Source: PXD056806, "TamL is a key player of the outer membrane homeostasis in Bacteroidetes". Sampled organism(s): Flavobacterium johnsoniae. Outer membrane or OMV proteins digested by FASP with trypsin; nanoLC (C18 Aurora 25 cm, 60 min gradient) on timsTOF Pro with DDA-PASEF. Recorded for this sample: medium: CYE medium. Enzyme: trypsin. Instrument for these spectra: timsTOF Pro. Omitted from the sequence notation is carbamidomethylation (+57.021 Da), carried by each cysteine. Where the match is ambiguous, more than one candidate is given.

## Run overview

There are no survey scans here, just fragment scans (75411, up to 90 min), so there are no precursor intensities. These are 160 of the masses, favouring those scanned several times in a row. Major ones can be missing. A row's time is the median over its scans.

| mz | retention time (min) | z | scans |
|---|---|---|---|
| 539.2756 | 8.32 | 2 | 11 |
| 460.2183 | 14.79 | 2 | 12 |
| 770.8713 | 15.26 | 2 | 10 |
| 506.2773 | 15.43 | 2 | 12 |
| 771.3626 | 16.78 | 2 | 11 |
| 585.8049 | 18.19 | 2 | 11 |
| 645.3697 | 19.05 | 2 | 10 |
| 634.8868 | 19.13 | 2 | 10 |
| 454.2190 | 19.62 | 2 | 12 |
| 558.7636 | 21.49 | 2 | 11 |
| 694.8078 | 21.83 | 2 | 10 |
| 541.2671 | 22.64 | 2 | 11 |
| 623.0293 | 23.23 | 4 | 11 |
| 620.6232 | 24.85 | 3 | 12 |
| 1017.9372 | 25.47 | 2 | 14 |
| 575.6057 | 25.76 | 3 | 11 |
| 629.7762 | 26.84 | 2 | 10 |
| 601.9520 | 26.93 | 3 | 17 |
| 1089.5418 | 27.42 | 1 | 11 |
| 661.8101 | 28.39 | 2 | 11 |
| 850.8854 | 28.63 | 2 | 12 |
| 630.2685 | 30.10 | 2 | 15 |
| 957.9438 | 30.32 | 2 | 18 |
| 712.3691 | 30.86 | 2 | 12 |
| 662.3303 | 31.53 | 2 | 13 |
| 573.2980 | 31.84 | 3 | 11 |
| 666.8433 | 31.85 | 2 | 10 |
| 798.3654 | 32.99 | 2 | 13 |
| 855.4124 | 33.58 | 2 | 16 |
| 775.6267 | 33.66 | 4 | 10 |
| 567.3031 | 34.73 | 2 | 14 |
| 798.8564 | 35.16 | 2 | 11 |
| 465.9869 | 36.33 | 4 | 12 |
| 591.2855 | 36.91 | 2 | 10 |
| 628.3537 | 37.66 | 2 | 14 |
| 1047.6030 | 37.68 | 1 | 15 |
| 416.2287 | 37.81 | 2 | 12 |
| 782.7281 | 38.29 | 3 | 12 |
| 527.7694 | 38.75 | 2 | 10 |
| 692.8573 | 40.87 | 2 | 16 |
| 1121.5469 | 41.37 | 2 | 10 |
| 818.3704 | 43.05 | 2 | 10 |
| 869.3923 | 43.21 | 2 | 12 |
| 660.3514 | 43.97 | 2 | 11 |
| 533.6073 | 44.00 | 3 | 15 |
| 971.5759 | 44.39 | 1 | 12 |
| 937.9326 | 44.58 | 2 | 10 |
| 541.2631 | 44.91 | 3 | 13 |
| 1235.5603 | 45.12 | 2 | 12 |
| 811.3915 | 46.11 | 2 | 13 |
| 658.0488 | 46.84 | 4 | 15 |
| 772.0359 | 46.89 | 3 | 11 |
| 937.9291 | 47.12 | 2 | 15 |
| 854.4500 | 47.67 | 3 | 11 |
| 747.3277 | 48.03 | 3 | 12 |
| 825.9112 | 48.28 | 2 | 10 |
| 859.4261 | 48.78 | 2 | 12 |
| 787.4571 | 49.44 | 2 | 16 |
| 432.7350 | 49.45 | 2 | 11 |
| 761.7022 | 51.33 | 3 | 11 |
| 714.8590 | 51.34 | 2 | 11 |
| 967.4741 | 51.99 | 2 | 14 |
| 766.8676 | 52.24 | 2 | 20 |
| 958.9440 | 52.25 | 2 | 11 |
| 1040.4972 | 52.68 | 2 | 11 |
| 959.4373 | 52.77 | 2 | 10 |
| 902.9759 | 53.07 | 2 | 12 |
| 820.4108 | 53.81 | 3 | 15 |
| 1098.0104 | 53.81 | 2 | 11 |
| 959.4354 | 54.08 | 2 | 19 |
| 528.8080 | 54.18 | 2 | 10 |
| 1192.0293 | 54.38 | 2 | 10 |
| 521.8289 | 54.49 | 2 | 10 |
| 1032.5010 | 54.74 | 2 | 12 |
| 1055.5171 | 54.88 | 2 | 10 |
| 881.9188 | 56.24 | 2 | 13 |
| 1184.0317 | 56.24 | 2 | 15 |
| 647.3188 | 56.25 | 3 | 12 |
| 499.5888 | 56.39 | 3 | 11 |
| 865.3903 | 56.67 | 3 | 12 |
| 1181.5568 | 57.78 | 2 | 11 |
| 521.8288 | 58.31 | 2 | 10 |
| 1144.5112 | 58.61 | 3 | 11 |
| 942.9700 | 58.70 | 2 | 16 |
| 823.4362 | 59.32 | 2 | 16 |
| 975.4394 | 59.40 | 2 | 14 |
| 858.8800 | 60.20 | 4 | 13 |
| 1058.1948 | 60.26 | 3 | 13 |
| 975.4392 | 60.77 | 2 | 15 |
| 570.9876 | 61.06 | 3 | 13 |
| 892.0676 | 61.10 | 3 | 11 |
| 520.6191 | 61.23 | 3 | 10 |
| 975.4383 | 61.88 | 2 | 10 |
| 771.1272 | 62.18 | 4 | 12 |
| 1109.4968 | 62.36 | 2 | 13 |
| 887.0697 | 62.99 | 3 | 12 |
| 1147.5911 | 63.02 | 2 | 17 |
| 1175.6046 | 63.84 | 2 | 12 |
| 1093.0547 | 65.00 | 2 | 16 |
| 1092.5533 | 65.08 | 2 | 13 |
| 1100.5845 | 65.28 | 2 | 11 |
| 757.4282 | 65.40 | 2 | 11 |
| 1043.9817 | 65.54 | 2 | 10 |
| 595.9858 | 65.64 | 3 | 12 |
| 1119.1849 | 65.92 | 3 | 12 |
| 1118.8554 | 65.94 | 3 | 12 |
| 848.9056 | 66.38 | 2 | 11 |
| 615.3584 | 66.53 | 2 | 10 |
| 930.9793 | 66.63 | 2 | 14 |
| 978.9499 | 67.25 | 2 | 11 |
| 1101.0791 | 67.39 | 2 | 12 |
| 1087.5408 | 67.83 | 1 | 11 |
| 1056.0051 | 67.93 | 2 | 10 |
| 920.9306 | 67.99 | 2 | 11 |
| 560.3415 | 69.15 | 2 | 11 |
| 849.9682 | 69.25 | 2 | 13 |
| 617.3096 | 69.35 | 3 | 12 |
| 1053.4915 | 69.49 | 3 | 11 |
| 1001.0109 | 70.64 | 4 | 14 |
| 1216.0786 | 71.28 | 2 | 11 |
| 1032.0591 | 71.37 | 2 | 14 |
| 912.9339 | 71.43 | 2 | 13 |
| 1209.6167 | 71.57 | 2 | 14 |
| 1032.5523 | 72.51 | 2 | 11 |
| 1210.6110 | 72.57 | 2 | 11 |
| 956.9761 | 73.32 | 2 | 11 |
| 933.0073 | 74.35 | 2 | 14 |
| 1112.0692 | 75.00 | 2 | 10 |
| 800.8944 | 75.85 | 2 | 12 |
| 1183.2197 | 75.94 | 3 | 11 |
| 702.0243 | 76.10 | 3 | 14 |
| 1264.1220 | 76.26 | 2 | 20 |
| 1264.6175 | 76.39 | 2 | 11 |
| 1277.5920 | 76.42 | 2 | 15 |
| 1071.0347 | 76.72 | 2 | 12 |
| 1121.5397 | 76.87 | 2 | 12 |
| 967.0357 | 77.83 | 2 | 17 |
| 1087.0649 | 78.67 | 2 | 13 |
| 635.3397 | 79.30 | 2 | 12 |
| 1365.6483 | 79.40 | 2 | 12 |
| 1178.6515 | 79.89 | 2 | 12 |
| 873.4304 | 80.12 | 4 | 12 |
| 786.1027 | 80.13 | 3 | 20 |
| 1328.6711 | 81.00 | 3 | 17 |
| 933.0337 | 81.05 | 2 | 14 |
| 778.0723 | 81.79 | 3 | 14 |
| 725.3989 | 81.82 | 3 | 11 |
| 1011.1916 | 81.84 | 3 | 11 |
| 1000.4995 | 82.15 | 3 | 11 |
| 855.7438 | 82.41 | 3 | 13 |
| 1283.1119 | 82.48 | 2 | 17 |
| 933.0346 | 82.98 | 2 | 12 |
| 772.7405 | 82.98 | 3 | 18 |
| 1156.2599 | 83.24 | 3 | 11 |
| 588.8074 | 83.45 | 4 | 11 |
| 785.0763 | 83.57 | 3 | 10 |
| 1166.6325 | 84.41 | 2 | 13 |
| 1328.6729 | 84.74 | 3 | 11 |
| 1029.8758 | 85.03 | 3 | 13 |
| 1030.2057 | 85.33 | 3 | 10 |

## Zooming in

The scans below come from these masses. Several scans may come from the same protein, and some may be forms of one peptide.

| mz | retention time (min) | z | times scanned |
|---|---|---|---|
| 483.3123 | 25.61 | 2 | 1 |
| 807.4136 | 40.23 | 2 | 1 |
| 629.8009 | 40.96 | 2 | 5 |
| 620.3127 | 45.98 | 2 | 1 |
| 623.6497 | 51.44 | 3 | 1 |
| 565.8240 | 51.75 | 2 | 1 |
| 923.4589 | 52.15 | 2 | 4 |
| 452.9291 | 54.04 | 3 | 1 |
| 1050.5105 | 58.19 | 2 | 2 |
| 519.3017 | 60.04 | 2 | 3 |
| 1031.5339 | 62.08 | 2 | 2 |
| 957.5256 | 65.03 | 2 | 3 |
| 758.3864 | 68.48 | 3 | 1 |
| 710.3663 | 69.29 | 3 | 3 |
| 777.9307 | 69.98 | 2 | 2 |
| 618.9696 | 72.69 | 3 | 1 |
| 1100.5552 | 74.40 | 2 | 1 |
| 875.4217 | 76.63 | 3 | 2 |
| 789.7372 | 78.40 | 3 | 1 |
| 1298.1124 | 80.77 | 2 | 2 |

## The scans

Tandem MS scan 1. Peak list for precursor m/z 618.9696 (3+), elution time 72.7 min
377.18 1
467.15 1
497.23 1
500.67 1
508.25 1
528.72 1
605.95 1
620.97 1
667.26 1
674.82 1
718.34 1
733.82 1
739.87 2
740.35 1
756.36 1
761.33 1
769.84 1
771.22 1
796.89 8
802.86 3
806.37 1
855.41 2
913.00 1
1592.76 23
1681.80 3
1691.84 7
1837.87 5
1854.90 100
Fragment matches: nothing assigned
Assignment: unassigned

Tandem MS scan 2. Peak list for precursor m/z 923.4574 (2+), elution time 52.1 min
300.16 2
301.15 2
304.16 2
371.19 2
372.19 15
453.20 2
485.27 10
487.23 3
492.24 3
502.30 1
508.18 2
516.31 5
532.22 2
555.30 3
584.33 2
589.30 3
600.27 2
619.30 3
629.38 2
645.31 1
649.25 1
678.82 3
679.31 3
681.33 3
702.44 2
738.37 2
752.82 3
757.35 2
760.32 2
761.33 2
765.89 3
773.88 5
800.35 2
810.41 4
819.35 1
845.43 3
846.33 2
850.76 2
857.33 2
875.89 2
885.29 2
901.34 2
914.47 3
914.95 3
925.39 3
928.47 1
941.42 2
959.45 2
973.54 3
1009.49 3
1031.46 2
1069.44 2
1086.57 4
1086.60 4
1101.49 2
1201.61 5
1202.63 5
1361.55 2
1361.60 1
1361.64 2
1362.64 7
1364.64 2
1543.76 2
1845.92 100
Fragment matches: b(4) (301.15) | y(2) (304.16) | b(5) (372.19) | b(6) (485.27) | y(4) (516.31) | b(7) (645.31) | y(14)++ (681.33) | b(8) (760.32) | precursor-H2O++ (914.47) | precursor-NH3++ (914.95) | y(12) (1086.60) | y(13) (1201.61) | y(14) (1361.64) | precursor (1845.92)
Assignment: TGAAAICN(+0.98)GGGGASAIVIER
Assignment confidence: 0.80
Close rivals: something else (confidence 0.20)
From: acetyl-CoA C-acetyltransferase (Fjoh_4612, A5FB08), if the peptide is right

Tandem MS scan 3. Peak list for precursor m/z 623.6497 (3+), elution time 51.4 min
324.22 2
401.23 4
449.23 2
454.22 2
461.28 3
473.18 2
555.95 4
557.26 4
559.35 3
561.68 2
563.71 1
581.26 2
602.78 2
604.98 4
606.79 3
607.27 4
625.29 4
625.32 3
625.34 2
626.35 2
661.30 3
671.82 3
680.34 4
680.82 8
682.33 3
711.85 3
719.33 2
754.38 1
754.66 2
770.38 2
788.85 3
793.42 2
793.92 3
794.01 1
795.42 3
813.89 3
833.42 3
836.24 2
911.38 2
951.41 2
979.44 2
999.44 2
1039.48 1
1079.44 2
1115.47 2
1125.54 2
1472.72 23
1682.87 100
Fragment matches: y(4) (461.28) | y(10)++ (606.79) | y(11)-NH3++ (671.82) | y(11)++ (680.34) | y(13)++ (793.42) | y(13)++ iso1 (793.92) | y(14)-NH3++ (833.42) | y(8)-H2O (979.44) | y(9) (1125.54) | y(12) (1472.72) | y(14) (1682.87)
Assignment: GEPIIFSKDEEYTNVK
Assignment confidence: 0.90
From: acetyl-CoA C-acetyltransferase (Fjoh_4612, A5FB08)

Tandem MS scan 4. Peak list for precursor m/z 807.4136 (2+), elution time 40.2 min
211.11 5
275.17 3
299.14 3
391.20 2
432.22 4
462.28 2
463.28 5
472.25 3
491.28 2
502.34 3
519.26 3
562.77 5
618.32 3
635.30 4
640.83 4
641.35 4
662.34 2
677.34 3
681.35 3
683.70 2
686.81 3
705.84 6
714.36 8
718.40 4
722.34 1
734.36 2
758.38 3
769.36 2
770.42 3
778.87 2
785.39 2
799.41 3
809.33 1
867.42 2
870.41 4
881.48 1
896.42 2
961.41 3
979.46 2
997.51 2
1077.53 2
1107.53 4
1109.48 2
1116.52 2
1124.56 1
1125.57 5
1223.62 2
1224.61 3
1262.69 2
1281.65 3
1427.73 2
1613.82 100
Fragment matches: y(2) (275.17) | b(4) (391.20) | internal-FGVQ (432.22) | b(5)-H2O (472.25) | y(4) (502.34) | y(9)++ (562.77) | b(6) (618.32) | y(11)++ (640.83) | y(12)-NH3++ (705.84) | y(12)++ (714.36) | y(6) (718.40) | b(13)++ (734.36) | y(7) (881.48) | b(8) (896.42) | y(8)-NH3 (979.46) | y(9)-NH3 (1107.53) | y(9) (1124.56) | y(10) (1223.62) | y(12) (1427.73) | precursor (1613.82)
Assignment: VSFGVQDYSEKVQK
Assignment confidence: 0.99
From: Coproporphyrinogen-III oxidase (Fjoh_2542, A5FGU6)

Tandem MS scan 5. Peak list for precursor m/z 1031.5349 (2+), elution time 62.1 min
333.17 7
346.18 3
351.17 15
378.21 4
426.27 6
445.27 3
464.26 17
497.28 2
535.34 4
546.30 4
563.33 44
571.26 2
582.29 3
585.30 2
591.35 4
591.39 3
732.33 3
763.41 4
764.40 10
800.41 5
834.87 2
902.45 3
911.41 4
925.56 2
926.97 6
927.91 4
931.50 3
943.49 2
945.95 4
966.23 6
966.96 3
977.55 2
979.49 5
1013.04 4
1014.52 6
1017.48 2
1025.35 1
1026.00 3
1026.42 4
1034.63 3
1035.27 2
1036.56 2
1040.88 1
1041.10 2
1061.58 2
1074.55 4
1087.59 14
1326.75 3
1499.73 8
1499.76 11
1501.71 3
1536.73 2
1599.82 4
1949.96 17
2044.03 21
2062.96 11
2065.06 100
Fragment matches: b(3)-H2O (333.17) | internal-FPT (346.18) | b(3) (351.17) | y(4)-H2O (426.27) | b(4) (464.26) | b(5)-NH3 (546.30) | b(5) (563.33) | y(5) (591.35) | y(7) (763.41) | y(10) (1074.55) | b(10) (1087.59) | y(14) (1499.73)
Assignment: NVHIVPEQAVPDGDFPTVK
Assignment confidence: 0.90
From: Phosphomannomutase (SAMN05444388_10393, A0A1M5KJH4)

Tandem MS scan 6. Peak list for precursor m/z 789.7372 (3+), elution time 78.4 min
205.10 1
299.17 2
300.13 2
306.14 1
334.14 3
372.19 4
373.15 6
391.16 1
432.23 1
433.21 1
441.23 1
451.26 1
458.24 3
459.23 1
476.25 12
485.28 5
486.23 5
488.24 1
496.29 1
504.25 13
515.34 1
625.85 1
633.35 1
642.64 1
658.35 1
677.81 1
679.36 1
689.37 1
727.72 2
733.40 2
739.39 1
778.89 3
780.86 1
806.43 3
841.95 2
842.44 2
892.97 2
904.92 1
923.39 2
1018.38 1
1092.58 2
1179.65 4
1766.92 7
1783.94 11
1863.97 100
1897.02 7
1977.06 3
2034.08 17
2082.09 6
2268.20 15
Fragment matches: internal-GF (205.10) | a(3) (306.14) | b(3) (334.14) | b(4) (391.16) | a(5) (476.25) | b(5)-H2O (486.23) | y(9)++ (496.29) | b(5) (504.25) | y(20)+++ (727.72) | y(14)++ (778.89) | y(16) (1766.92) | y(17) (1863.97) | y(18) (1977.06) | y(19) (2034.08)
Assignment: EGFGLPPIEAMSFGKPTFLSNK
Assignment confidence: 0.90
From: Glycosyltransferase involved in cell wall bisynthesis (SAMN05444388_105262, A0A1M5P7C7)

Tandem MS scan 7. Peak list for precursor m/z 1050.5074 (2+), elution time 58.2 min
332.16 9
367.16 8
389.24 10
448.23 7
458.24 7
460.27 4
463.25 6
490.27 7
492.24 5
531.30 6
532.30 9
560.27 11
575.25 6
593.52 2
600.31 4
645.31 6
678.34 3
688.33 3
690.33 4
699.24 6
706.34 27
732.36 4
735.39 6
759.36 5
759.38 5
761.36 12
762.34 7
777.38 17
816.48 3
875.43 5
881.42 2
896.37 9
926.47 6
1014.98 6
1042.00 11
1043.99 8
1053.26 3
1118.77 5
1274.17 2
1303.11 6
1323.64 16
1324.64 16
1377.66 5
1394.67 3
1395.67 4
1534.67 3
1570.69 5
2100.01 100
Fragment matches: b(3)-H2O (332.16) | y(3) (389.24) | y(4) (460.27) | b(4) (463.25) | b(5)-NH3 (560.27) | a(6) (678.34) | b(6)-H2O (688.33) | b(6) (706.34) | b(7)-H2O (759.36) | b(7) (777.38) | precursor-NH3++ (1042.00) | y(12) (1323.64) | y(12) iso1 (1324.64) | y(13)-NH3 (1377.66) | y(13) (1394.67) | y(13) iso1 (1395.67) | precursor (2100.01)
Assignment: YSVLNEAPSSYQTEAALEK
Assignment confidence: 0.90
From: Type I restriction enzyme endonuclease subunit (Fjoh_4396, A5FBL4)

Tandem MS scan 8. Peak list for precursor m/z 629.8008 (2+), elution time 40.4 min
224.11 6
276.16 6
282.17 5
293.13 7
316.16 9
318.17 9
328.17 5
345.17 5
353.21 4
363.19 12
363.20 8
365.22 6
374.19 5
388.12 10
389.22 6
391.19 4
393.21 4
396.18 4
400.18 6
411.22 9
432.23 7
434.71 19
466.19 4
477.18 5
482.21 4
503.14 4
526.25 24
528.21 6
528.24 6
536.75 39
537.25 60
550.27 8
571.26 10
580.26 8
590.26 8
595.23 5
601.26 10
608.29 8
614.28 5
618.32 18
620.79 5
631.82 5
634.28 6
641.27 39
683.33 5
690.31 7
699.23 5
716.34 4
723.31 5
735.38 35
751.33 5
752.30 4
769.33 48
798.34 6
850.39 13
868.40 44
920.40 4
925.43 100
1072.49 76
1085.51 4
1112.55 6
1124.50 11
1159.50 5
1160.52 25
Relative to scan 4, this peptide measures about 355.23 Da lighter. Shared peaks include that scan's b(4) and b(6). Moved by the same mass: that scan's y(6) to 363.19 (y(3) here), y(7) to 526.25 (y(4) here), y(9) to 769.33 (y(6) here), y(10) to 868.40 (y(7) here), y(12) to 1072.49 (y(9) here).
Fragment matches: y(2) (276.16) | b(3)-H2O (316.16) | y(3)-H2O (345.17) | y(3) (363.19) | a(4) (363.20) | b(4) (391.19) | internal-GVQD (400.18) | y(7)++ (434.71) | y(4) (526.25) | y(9)-NH3++ (528.24) | y(9)++ (536.75) | y(10)-H2O++ (571.26) | y(10)++ (580.26) | b(6) (618.32) | precursor-H2O++ (620.79) | y(5) (641.27) | y(6)-H2O (751.33) | y(6)-NH3 (752.30) | y(6) (769.33) | y(7)-H2O (850.39) | y(7) (868.40) | y(8) (925.43) | y(9) (1072.49)
Assignment: VSFGVQDYSEK
Assignment confidence: 0.99
From: Coproporphyrinogen-III oxidase (Fjoh_2542, A5FGU6)

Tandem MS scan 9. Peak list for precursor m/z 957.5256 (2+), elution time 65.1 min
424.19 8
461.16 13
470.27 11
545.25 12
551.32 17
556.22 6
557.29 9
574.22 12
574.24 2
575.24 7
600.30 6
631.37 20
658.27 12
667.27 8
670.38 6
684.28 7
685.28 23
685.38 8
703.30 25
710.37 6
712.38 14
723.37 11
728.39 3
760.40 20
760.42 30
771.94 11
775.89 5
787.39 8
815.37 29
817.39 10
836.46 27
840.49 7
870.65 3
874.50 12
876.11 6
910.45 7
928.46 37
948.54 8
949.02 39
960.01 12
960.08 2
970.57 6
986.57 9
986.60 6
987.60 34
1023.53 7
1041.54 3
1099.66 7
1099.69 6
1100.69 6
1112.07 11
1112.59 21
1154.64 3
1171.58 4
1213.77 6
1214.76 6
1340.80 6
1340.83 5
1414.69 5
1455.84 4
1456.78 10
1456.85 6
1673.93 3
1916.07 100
Fragment matches: b(5)-H2O (556.22) | b(5) (574.24) | y(5) (631.37) | b(6)-H2O (684.28) | b(6)-NH3 (685.28) | y(6) (760.42) | y(13)++ (771.94) | b(7) (815.37) | y(14)++ (836.46) | b(8)-H2O (910.45) | b(8) (928.46) | precursor-NH3++ (949.02) | y(8) (986.60) | b(9)-H2O (1023.53) | b(9) (1041.54) | y(9) (1099.66) | b(10) (1154.64) | y(11) (1340.80) | y(12) (1455.84) | y(12) iso1 (1456.85)
Assignment: EIESDQLILIEENKIK
Assignment confidence: 0.99
From: Coproporphyrinogen-III oxidase (Fjoh_2542, A5FGU6)

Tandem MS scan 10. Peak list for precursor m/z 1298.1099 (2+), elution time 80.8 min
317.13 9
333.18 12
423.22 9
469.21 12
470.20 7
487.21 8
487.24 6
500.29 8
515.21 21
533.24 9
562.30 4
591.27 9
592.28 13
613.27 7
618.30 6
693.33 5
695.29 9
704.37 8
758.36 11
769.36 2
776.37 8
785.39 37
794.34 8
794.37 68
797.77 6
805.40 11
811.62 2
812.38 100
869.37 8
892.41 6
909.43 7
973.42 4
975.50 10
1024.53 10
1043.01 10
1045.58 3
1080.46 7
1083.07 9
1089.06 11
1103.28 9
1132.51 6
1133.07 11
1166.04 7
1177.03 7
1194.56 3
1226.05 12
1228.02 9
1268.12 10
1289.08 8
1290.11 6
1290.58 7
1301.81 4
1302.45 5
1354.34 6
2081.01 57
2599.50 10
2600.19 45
Fragment matches: b(4) (515.21) | y(4) (591.27) | b(6)-H2O (695.29) | b(7)-H2O (794.37) | y(6) (805.40) | b(7) (812.38) | y(14)++ (892.41) | b(8) (909.43) | y(19)++ (1166.04) | precursor-H2O++ (1289.08) | y(17) (2081.01)
Assignment: YTSYPTVPYWNEAAFTIEEWK
Assignment confidence: 0.90
From: Coproporphyrinogen-III oxidase (Fjoh_2542, A5FGU6)

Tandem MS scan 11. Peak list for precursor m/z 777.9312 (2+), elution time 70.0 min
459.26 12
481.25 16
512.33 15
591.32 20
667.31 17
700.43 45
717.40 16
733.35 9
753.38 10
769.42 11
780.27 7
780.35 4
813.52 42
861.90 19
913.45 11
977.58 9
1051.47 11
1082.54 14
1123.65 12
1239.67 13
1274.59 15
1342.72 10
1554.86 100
Fragment matches: b(11)++ (591.32) | y(7) (700.43) | precursor-NH3++ (769.42) | y(8) (813.52) | b(10) (1082.54) | y(10) (1123.65)
Assignment: SKTDFYIGGLVNIK
Assignment confidence: 0.90
From: Outer membrane protein beta-barrel domain-containing protein (SAMN05444388_101864, A0A1M5HHW4)

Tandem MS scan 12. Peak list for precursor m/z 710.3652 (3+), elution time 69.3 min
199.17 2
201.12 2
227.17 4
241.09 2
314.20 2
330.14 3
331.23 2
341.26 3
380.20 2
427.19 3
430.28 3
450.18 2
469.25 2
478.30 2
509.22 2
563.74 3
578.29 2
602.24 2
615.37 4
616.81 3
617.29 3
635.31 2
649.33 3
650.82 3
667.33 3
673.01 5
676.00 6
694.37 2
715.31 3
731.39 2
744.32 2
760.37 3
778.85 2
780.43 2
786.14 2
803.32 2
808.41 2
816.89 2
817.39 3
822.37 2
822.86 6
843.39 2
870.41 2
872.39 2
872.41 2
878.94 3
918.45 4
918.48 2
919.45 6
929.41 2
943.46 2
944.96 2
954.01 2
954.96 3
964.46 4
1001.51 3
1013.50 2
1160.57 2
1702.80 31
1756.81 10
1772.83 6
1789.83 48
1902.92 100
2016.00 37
Fragment matches: b(2) (227.17) | y(3)-NH3 (314.20) | internal-SANG (330.14) | y(3) (331.23) | y(4) (478.30) | y(5) (615.37) | b(15)-H2O++ (817.39) | y(15)-NH3++ (843.39) | y(8) (918.45) | y(17)-NH3++ (943.46) | y(10) (1160.57) | y(15) (1702.80) | y(16)-NH3 (1772.83) | y(16) (1789.83) | y(17) (1902.92) | y(18) (2016.00)
Assignment: LLLSANGYHEIGMDHFALK
Assignment confidence: 0.99
From: Coproporphyrinogen-III oxidase (Fjoh_2542, A5FGU6)

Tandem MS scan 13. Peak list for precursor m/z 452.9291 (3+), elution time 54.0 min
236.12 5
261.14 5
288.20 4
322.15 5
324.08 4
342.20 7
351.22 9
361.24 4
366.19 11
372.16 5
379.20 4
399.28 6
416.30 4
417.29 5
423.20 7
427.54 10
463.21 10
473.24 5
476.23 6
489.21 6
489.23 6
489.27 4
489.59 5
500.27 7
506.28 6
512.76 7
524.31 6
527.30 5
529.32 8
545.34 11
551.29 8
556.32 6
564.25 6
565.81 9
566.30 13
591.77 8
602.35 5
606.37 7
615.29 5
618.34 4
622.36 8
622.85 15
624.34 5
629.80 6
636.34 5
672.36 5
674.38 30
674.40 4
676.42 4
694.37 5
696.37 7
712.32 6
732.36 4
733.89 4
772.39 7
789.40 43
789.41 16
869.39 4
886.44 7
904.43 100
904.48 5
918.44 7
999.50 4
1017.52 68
Fragment matches: y(2) (288.20) | y(3)-NH3 (399.28) | y(3) (416.30) | internal-EEKL (500.27) | y(4) (545.34) | y(9)++ (565.81) | y(10)++ (622.36) | y(5) (674.38) | y(6)-NH3 (772.39) | y(6) (789.41) | y(7)-H2O (886.44) | y(7) (904.43) | y(8)-H2O (999.50) | y(8) (1017.52)
Assignment: ILIIDDEEKLR
Assignment confidence: 0.99
From: Sigma-54-dependent Fis family transcriptional regulator (BKM63_11045, A0A1J7BU88)

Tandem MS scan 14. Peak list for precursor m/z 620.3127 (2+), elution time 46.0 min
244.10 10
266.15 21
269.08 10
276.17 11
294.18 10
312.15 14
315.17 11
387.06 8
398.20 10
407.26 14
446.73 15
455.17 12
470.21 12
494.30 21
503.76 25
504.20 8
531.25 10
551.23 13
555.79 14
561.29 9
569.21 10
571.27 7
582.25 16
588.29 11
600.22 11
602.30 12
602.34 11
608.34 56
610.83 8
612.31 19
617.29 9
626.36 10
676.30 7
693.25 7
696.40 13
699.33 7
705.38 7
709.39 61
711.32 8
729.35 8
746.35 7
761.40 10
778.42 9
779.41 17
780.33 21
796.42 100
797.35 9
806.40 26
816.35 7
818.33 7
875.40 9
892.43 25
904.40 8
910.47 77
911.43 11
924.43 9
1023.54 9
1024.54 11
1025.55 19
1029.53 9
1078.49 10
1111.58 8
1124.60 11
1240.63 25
Fragment matches: y(2)-H2O (276.17) | y(2) (294.18) | b(3)-H2O (312.15) | internal-SLN (315.17) | y(3) (407.26) | y(8)-H2O++ (446.73) | y(4) (494.30) | y(9)-NH3++ (503.76) | b(5) (531.25) | y(10)++ (555.79) | y(5) (608.34) | y(6) (709.39) | y(7)-H2O (778.42) | y(7)-NH3 (779.41) | y(7) (796.42) | b(8)-NH3 (816.35) | y(8) (910.47) | y(9) (1023.54) | y(9) iso1 (1024.54)
Assignment: ESLNSTNSLFK
Assignment confidence: 0.99
From: Type I restriction enzyme endonuclease subunit (Fjoh_4396, A5FBL4)

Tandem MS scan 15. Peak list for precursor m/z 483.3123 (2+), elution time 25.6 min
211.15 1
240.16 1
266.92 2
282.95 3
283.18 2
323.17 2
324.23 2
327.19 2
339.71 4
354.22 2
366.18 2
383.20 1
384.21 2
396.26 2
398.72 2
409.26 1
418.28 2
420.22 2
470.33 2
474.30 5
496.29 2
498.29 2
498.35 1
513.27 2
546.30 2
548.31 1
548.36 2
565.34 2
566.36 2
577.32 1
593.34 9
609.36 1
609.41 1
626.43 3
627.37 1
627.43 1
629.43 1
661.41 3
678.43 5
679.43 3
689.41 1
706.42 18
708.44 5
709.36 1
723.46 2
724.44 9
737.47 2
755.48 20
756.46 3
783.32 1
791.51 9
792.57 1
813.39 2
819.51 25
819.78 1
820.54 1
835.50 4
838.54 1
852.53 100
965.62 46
Fragment matches: internal-PLI (324.23) | internal-PER (383.20) | y(4) (470.33) | precursor-H2O++ (474.30) | b(4) (496.29) | a(5) (565.34) | b(5) (593.34) | y(5)-NH3 (609.41) | y(5) (626.43) | a(6) (678.43) | b(6) (706.42) | y(6)-H2O (737.47) | y(6) (755.48) | b(7) (819.51) | y(7)-NH3 (835.50) | y(7) (852.53) | precursor (965.62)
Assignment: LPERPLIK
Assignment confidence: 0.99
From: Coproporphyrinogen-III oxidase (Fjoh_2542, A5FGU6)

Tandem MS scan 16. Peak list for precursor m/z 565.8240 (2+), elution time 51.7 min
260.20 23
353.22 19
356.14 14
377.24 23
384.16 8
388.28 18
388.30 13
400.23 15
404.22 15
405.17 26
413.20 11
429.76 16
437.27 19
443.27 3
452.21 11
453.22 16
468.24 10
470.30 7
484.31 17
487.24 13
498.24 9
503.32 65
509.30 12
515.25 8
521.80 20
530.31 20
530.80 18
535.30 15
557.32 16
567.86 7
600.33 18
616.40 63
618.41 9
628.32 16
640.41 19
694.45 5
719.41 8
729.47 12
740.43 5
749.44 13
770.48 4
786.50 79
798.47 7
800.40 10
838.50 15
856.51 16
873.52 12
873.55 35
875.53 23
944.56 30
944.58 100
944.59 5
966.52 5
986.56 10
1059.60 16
Fragment matches: y(2) (260.20) | b(4)-H2O (384.16) | internal-LIKD (470.30) | y(4) (503.32) | b(5) (515.25) | y(9)-NH3++ (521.80) | y(9)++ (530.31) | precursor-NH3++ (557.32) | a(6) (600.33) | y(5) (616.40) | b(6) (628.32) | y(6) (729.47) | y(8) (944.58) | b(9)-H2O (966.52) | y(9) (1059.60)
Assignment: ADNTLIKDLK
Assignment confidence: 0.99
From: Type I restriction enzyme endonuclease subunit (Fjoh_4396, A5FBL4)

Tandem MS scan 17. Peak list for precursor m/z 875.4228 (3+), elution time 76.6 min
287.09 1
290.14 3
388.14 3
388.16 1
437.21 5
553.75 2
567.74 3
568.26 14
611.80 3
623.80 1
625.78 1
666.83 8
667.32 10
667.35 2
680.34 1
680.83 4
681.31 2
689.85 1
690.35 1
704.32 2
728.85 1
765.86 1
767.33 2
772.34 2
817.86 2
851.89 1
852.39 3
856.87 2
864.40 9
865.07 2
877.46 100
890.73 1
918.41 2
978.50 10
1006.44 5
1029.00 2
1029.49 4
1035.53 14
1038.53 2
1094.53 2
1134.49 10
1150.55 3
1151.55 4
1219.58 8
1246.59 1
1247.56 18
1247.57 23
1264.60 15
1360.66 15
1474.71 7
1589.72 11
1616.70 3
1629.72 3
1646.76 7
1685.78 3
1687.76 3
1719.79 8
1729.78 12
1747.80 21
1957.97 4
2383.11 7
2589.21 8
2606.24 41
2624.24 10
Fragment matches: y(2) (290.14) | y(3) (437.21) | b(9)++ (567.74) | y(4) (568.26) | y(11)-H2O++ (623.80) | y(5) (667.32) | y(12)-H2O++ (680.34) | b(11)++ (680.83) | b(12)-H2O++ (728.85) | y(7) (877.46) | b(7) (918.41) | y(8) (978.50) | b(18)++ (1029.00) | y(9) (1035.53) | b(19)++ (1094.53) | b(9) (1134.49) | y(10) (1150.55) | y(10) iso1 (1151.55) | a(10) (1219.58) | y(11)-H2O (1246.59) | b(10) (1247.57) | y(11) (1264.60) | b(11) (1360.66) | b(12) (1474.71) | b(13) (1589.72) | b(14)-NH3 (1629.72) | b(14) (1646.76) | a(15) (1719.79) | b(15)-H2O (1729.78) | b(15) (1747.80) | y(20) (2383.11) | precursor (2624.24)
Assignment: LQDYNHFSEIINDGTPIVMFDR
Assignment confidence: 0.99
From: Transcriptional regulator, LacI family (Fjoh_1615, A5FJH4)

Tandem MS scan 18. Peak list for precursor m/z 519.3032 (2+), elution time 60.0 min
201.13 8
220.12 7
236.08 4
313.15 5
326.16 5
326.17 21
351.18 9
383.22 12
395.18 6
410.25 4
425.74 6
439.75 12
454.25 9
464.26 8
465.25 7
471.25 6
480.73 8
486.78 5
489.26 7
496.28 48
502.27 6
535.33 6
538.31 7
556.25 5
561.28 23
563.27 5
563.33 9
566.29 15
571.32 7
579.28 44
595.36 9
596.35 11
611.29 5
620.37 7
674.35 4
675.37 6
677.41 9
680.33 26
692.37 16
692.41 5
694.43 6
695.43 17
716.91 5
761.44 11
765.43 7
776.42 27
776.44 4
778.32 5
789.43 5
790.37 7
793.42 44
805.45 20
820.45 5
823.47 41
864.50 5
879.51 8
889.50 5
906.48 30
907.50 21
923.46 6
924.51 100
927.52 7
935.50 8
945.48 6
Fragment matches: b(3)-H2O (326.17) | internal-VHN (351.18) | y(8)-NH3++ (454.25) | internal-VHNL (464.26) | y(4) (496.28) | y(5) (595.36) | y(6)-NH3 (677.41) | y(6) (694.43) | a(7) (765.43) | b(7) (793.42) | y(7)-H2O (805.45) | y(7) (823.47) | y(8)-NH3 (907.50) | y(8) (924.51)
Assignment: ITEVVHNLL
Assignment confidence: 0.99
From: Putative hydrolase of the HAD superfamily (SAMN05444388_10857, A0A1M5R967)

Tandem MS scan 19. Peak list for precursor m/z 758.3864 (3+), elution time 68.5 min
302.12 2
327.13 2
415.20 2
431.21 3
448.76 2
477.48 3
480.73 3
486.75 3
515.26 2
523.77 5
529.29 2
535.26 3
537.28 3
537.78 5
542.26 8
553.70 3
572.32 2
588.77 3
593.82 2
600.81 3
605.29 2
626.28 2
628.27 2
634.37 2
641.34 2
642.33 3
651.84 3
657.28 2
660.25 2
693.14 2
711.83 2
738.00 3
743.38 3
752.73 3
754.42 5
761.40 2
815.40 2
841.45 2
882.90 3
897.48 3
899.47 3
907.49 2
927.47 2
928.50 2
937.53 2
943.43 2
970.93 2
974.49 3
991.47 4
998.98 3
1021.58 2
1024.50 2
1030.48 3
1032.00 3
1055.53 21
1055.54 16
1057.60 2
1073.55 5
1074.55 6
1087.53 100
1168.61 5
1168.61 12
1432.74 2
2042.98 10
Fragment matches: b(8)++ (486.75) | y(10)-H2O++ (535.26) | b(9)++ (537.28) | b(4) (542.26) | b(10)++ (593.82) | y(11)++ (600.81) | b(5) (641.34) | b(11)++ (642.33) | y(7)-H2O (743.38) | precursor-NH3+++ (752.73) | b(6) (754.42) | y(7) (761.40) | b(7) (841.45) | b(9)-H2O (1055.53) | b(9) (1073.55) | b(9) iso1 (1074.55) | y(10) (1087.53) | b(10)-H2O (1168.61)
Assignment: IQHYVLSMTIPNDEVDAVTK
Assignment confidence: 0.90
From: SnoaL-like domain-containing protein (BKM63_07645, A0A1J7CMG9)

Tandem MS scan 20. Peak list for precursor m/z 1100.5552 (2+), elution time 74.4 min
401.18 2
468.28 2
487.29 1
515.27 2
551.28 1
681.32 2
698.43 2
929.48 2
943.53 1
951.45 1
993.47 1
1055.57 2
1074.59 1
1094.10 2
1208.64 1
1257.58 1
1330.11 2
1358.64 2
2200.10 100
Fragment matches: b(4) (401.18) | y(4)-H2O (468.28) | y(8) (943.53) | y(10) (1208.64) | b(11) (1257.58) | precursor (2200.10)
Assignment: NTQGLSDYLHQVFPNEPLK
Assignment confidence: 0.60
Close rivals: something else (confidence 0.40)
From: Phosphomannomutase (SAMN05444388_10393, A0A1M5KJH4), if the peptide is right

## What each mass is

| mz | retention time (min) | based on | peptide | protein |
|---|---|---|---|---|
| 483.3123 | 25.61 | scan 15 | LPERPLIK | Coproporphyrinogen-III oxidase (A5FGU6) |
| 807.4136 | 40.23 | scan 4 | VSFGVQDYSEKVQK | Coproporphyrinogen-III oxidase (A5FGU6) |
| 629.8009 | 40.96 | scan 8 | VSFGVQDYSEK | Coproporphyrinogen-III oxidase (A5FGU6) |
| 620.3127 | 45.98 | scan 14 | ESLNSTNSLFK | Type I restriction enzyme endonuclease subunit (A5FBL4) |
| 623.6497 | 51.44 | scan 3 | GEPIIFSKDEEYTNVK | acetyl-CoA C-acetyltransferase (A5FB08) |
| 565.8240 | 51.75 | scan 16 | ADNTLIKDLK | Type I restriction enzyme endonuclease subunit (A5FBL4) |
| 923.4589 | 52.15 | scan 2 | TGAAAICN(+0.98)GGGGASAIVIER (uncertain) | acetyl-CoA C-acetyltransferase (A5FB08), if the peptide is right |
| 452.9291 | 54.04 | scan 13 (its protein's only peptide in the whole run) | ILIIDDEEKLR | Sigma-54-dependent Fis family transcriptional regulator (A0A1J7BU88) (rests on one peptide) |
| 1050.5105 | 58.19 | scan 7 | YSVLNEAPSSYQTEAALEK | Type I restriction enzyme endonuclease subunit (A5FBL4) |
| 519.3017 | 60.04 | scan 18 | ITEVVHNLL | Putative hydrolase of the HAD superfamily (A0A1M5R967) |
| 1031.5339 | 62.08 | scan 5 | NVHIVPEQAVPDGDFPTVK | Phosphomannomutase (A0A1M5KJH4) |
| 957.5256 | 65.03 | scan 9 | EIESDQLILIEENKIK | Coproporphyrinogen-III oxidase (A5FGU6) |
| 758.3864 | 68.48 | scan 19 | IQHYVLSMTIPNDEVDAVTK | SnoaL-like domain-containing protein (A0A1J7CMG9) |
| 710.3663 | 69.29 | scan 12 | LLLSANGYHEIGMDHFALK | Coproporphyrinogen-III oxidase (A5FGU6) |
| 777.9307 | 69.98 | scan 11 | SKTDFYIGGLVNIK | Outer membrane protein beta-barrel domain-containing protein (A0A1M5HHW4) |
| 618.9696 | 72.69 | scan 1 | unknown | - |
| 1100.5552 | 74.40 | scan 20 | NTQGLSDYLHQVFPNEPLK (uncertain) | Phosphomannomutase (A0A1M5KJH4), if the peptide is right |
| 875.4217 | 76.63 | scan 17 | LQDYNHFSEIINDGTPIVMFDR | Transcriptional regulator, LacI family (A5FJH4) |
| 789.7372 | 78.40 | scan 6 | EGFGLPPIEAMSFGKPTFLSNK | Glycosyltransferase involved in cell wall bisynthesis (A0A1M5P7C7) |
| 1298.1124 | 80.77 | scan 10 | YTSYPTVPYWNEAAFTIEEWK | Coproporphyrinogen-III oxidase (A5FGU6) |

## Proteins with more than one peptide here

- Scans 4, 8, 9, 10, 12 and 15: 6 peptides of Coproporphyrinogen-III oxidase (Fjoh_2542, A5FGU6). These scans cover residues 16-36, 99-106, 167-180, 276-294 and 405-420 of its 454 residues.
- Scans 7, 14 and 16: 3 peptides of Type I restriction enzyme endonuclease subunit (Fjoh_4396, A5FBL4). These scans cover residues 25-43, 191-201 and 237-246 of its 1038 residues.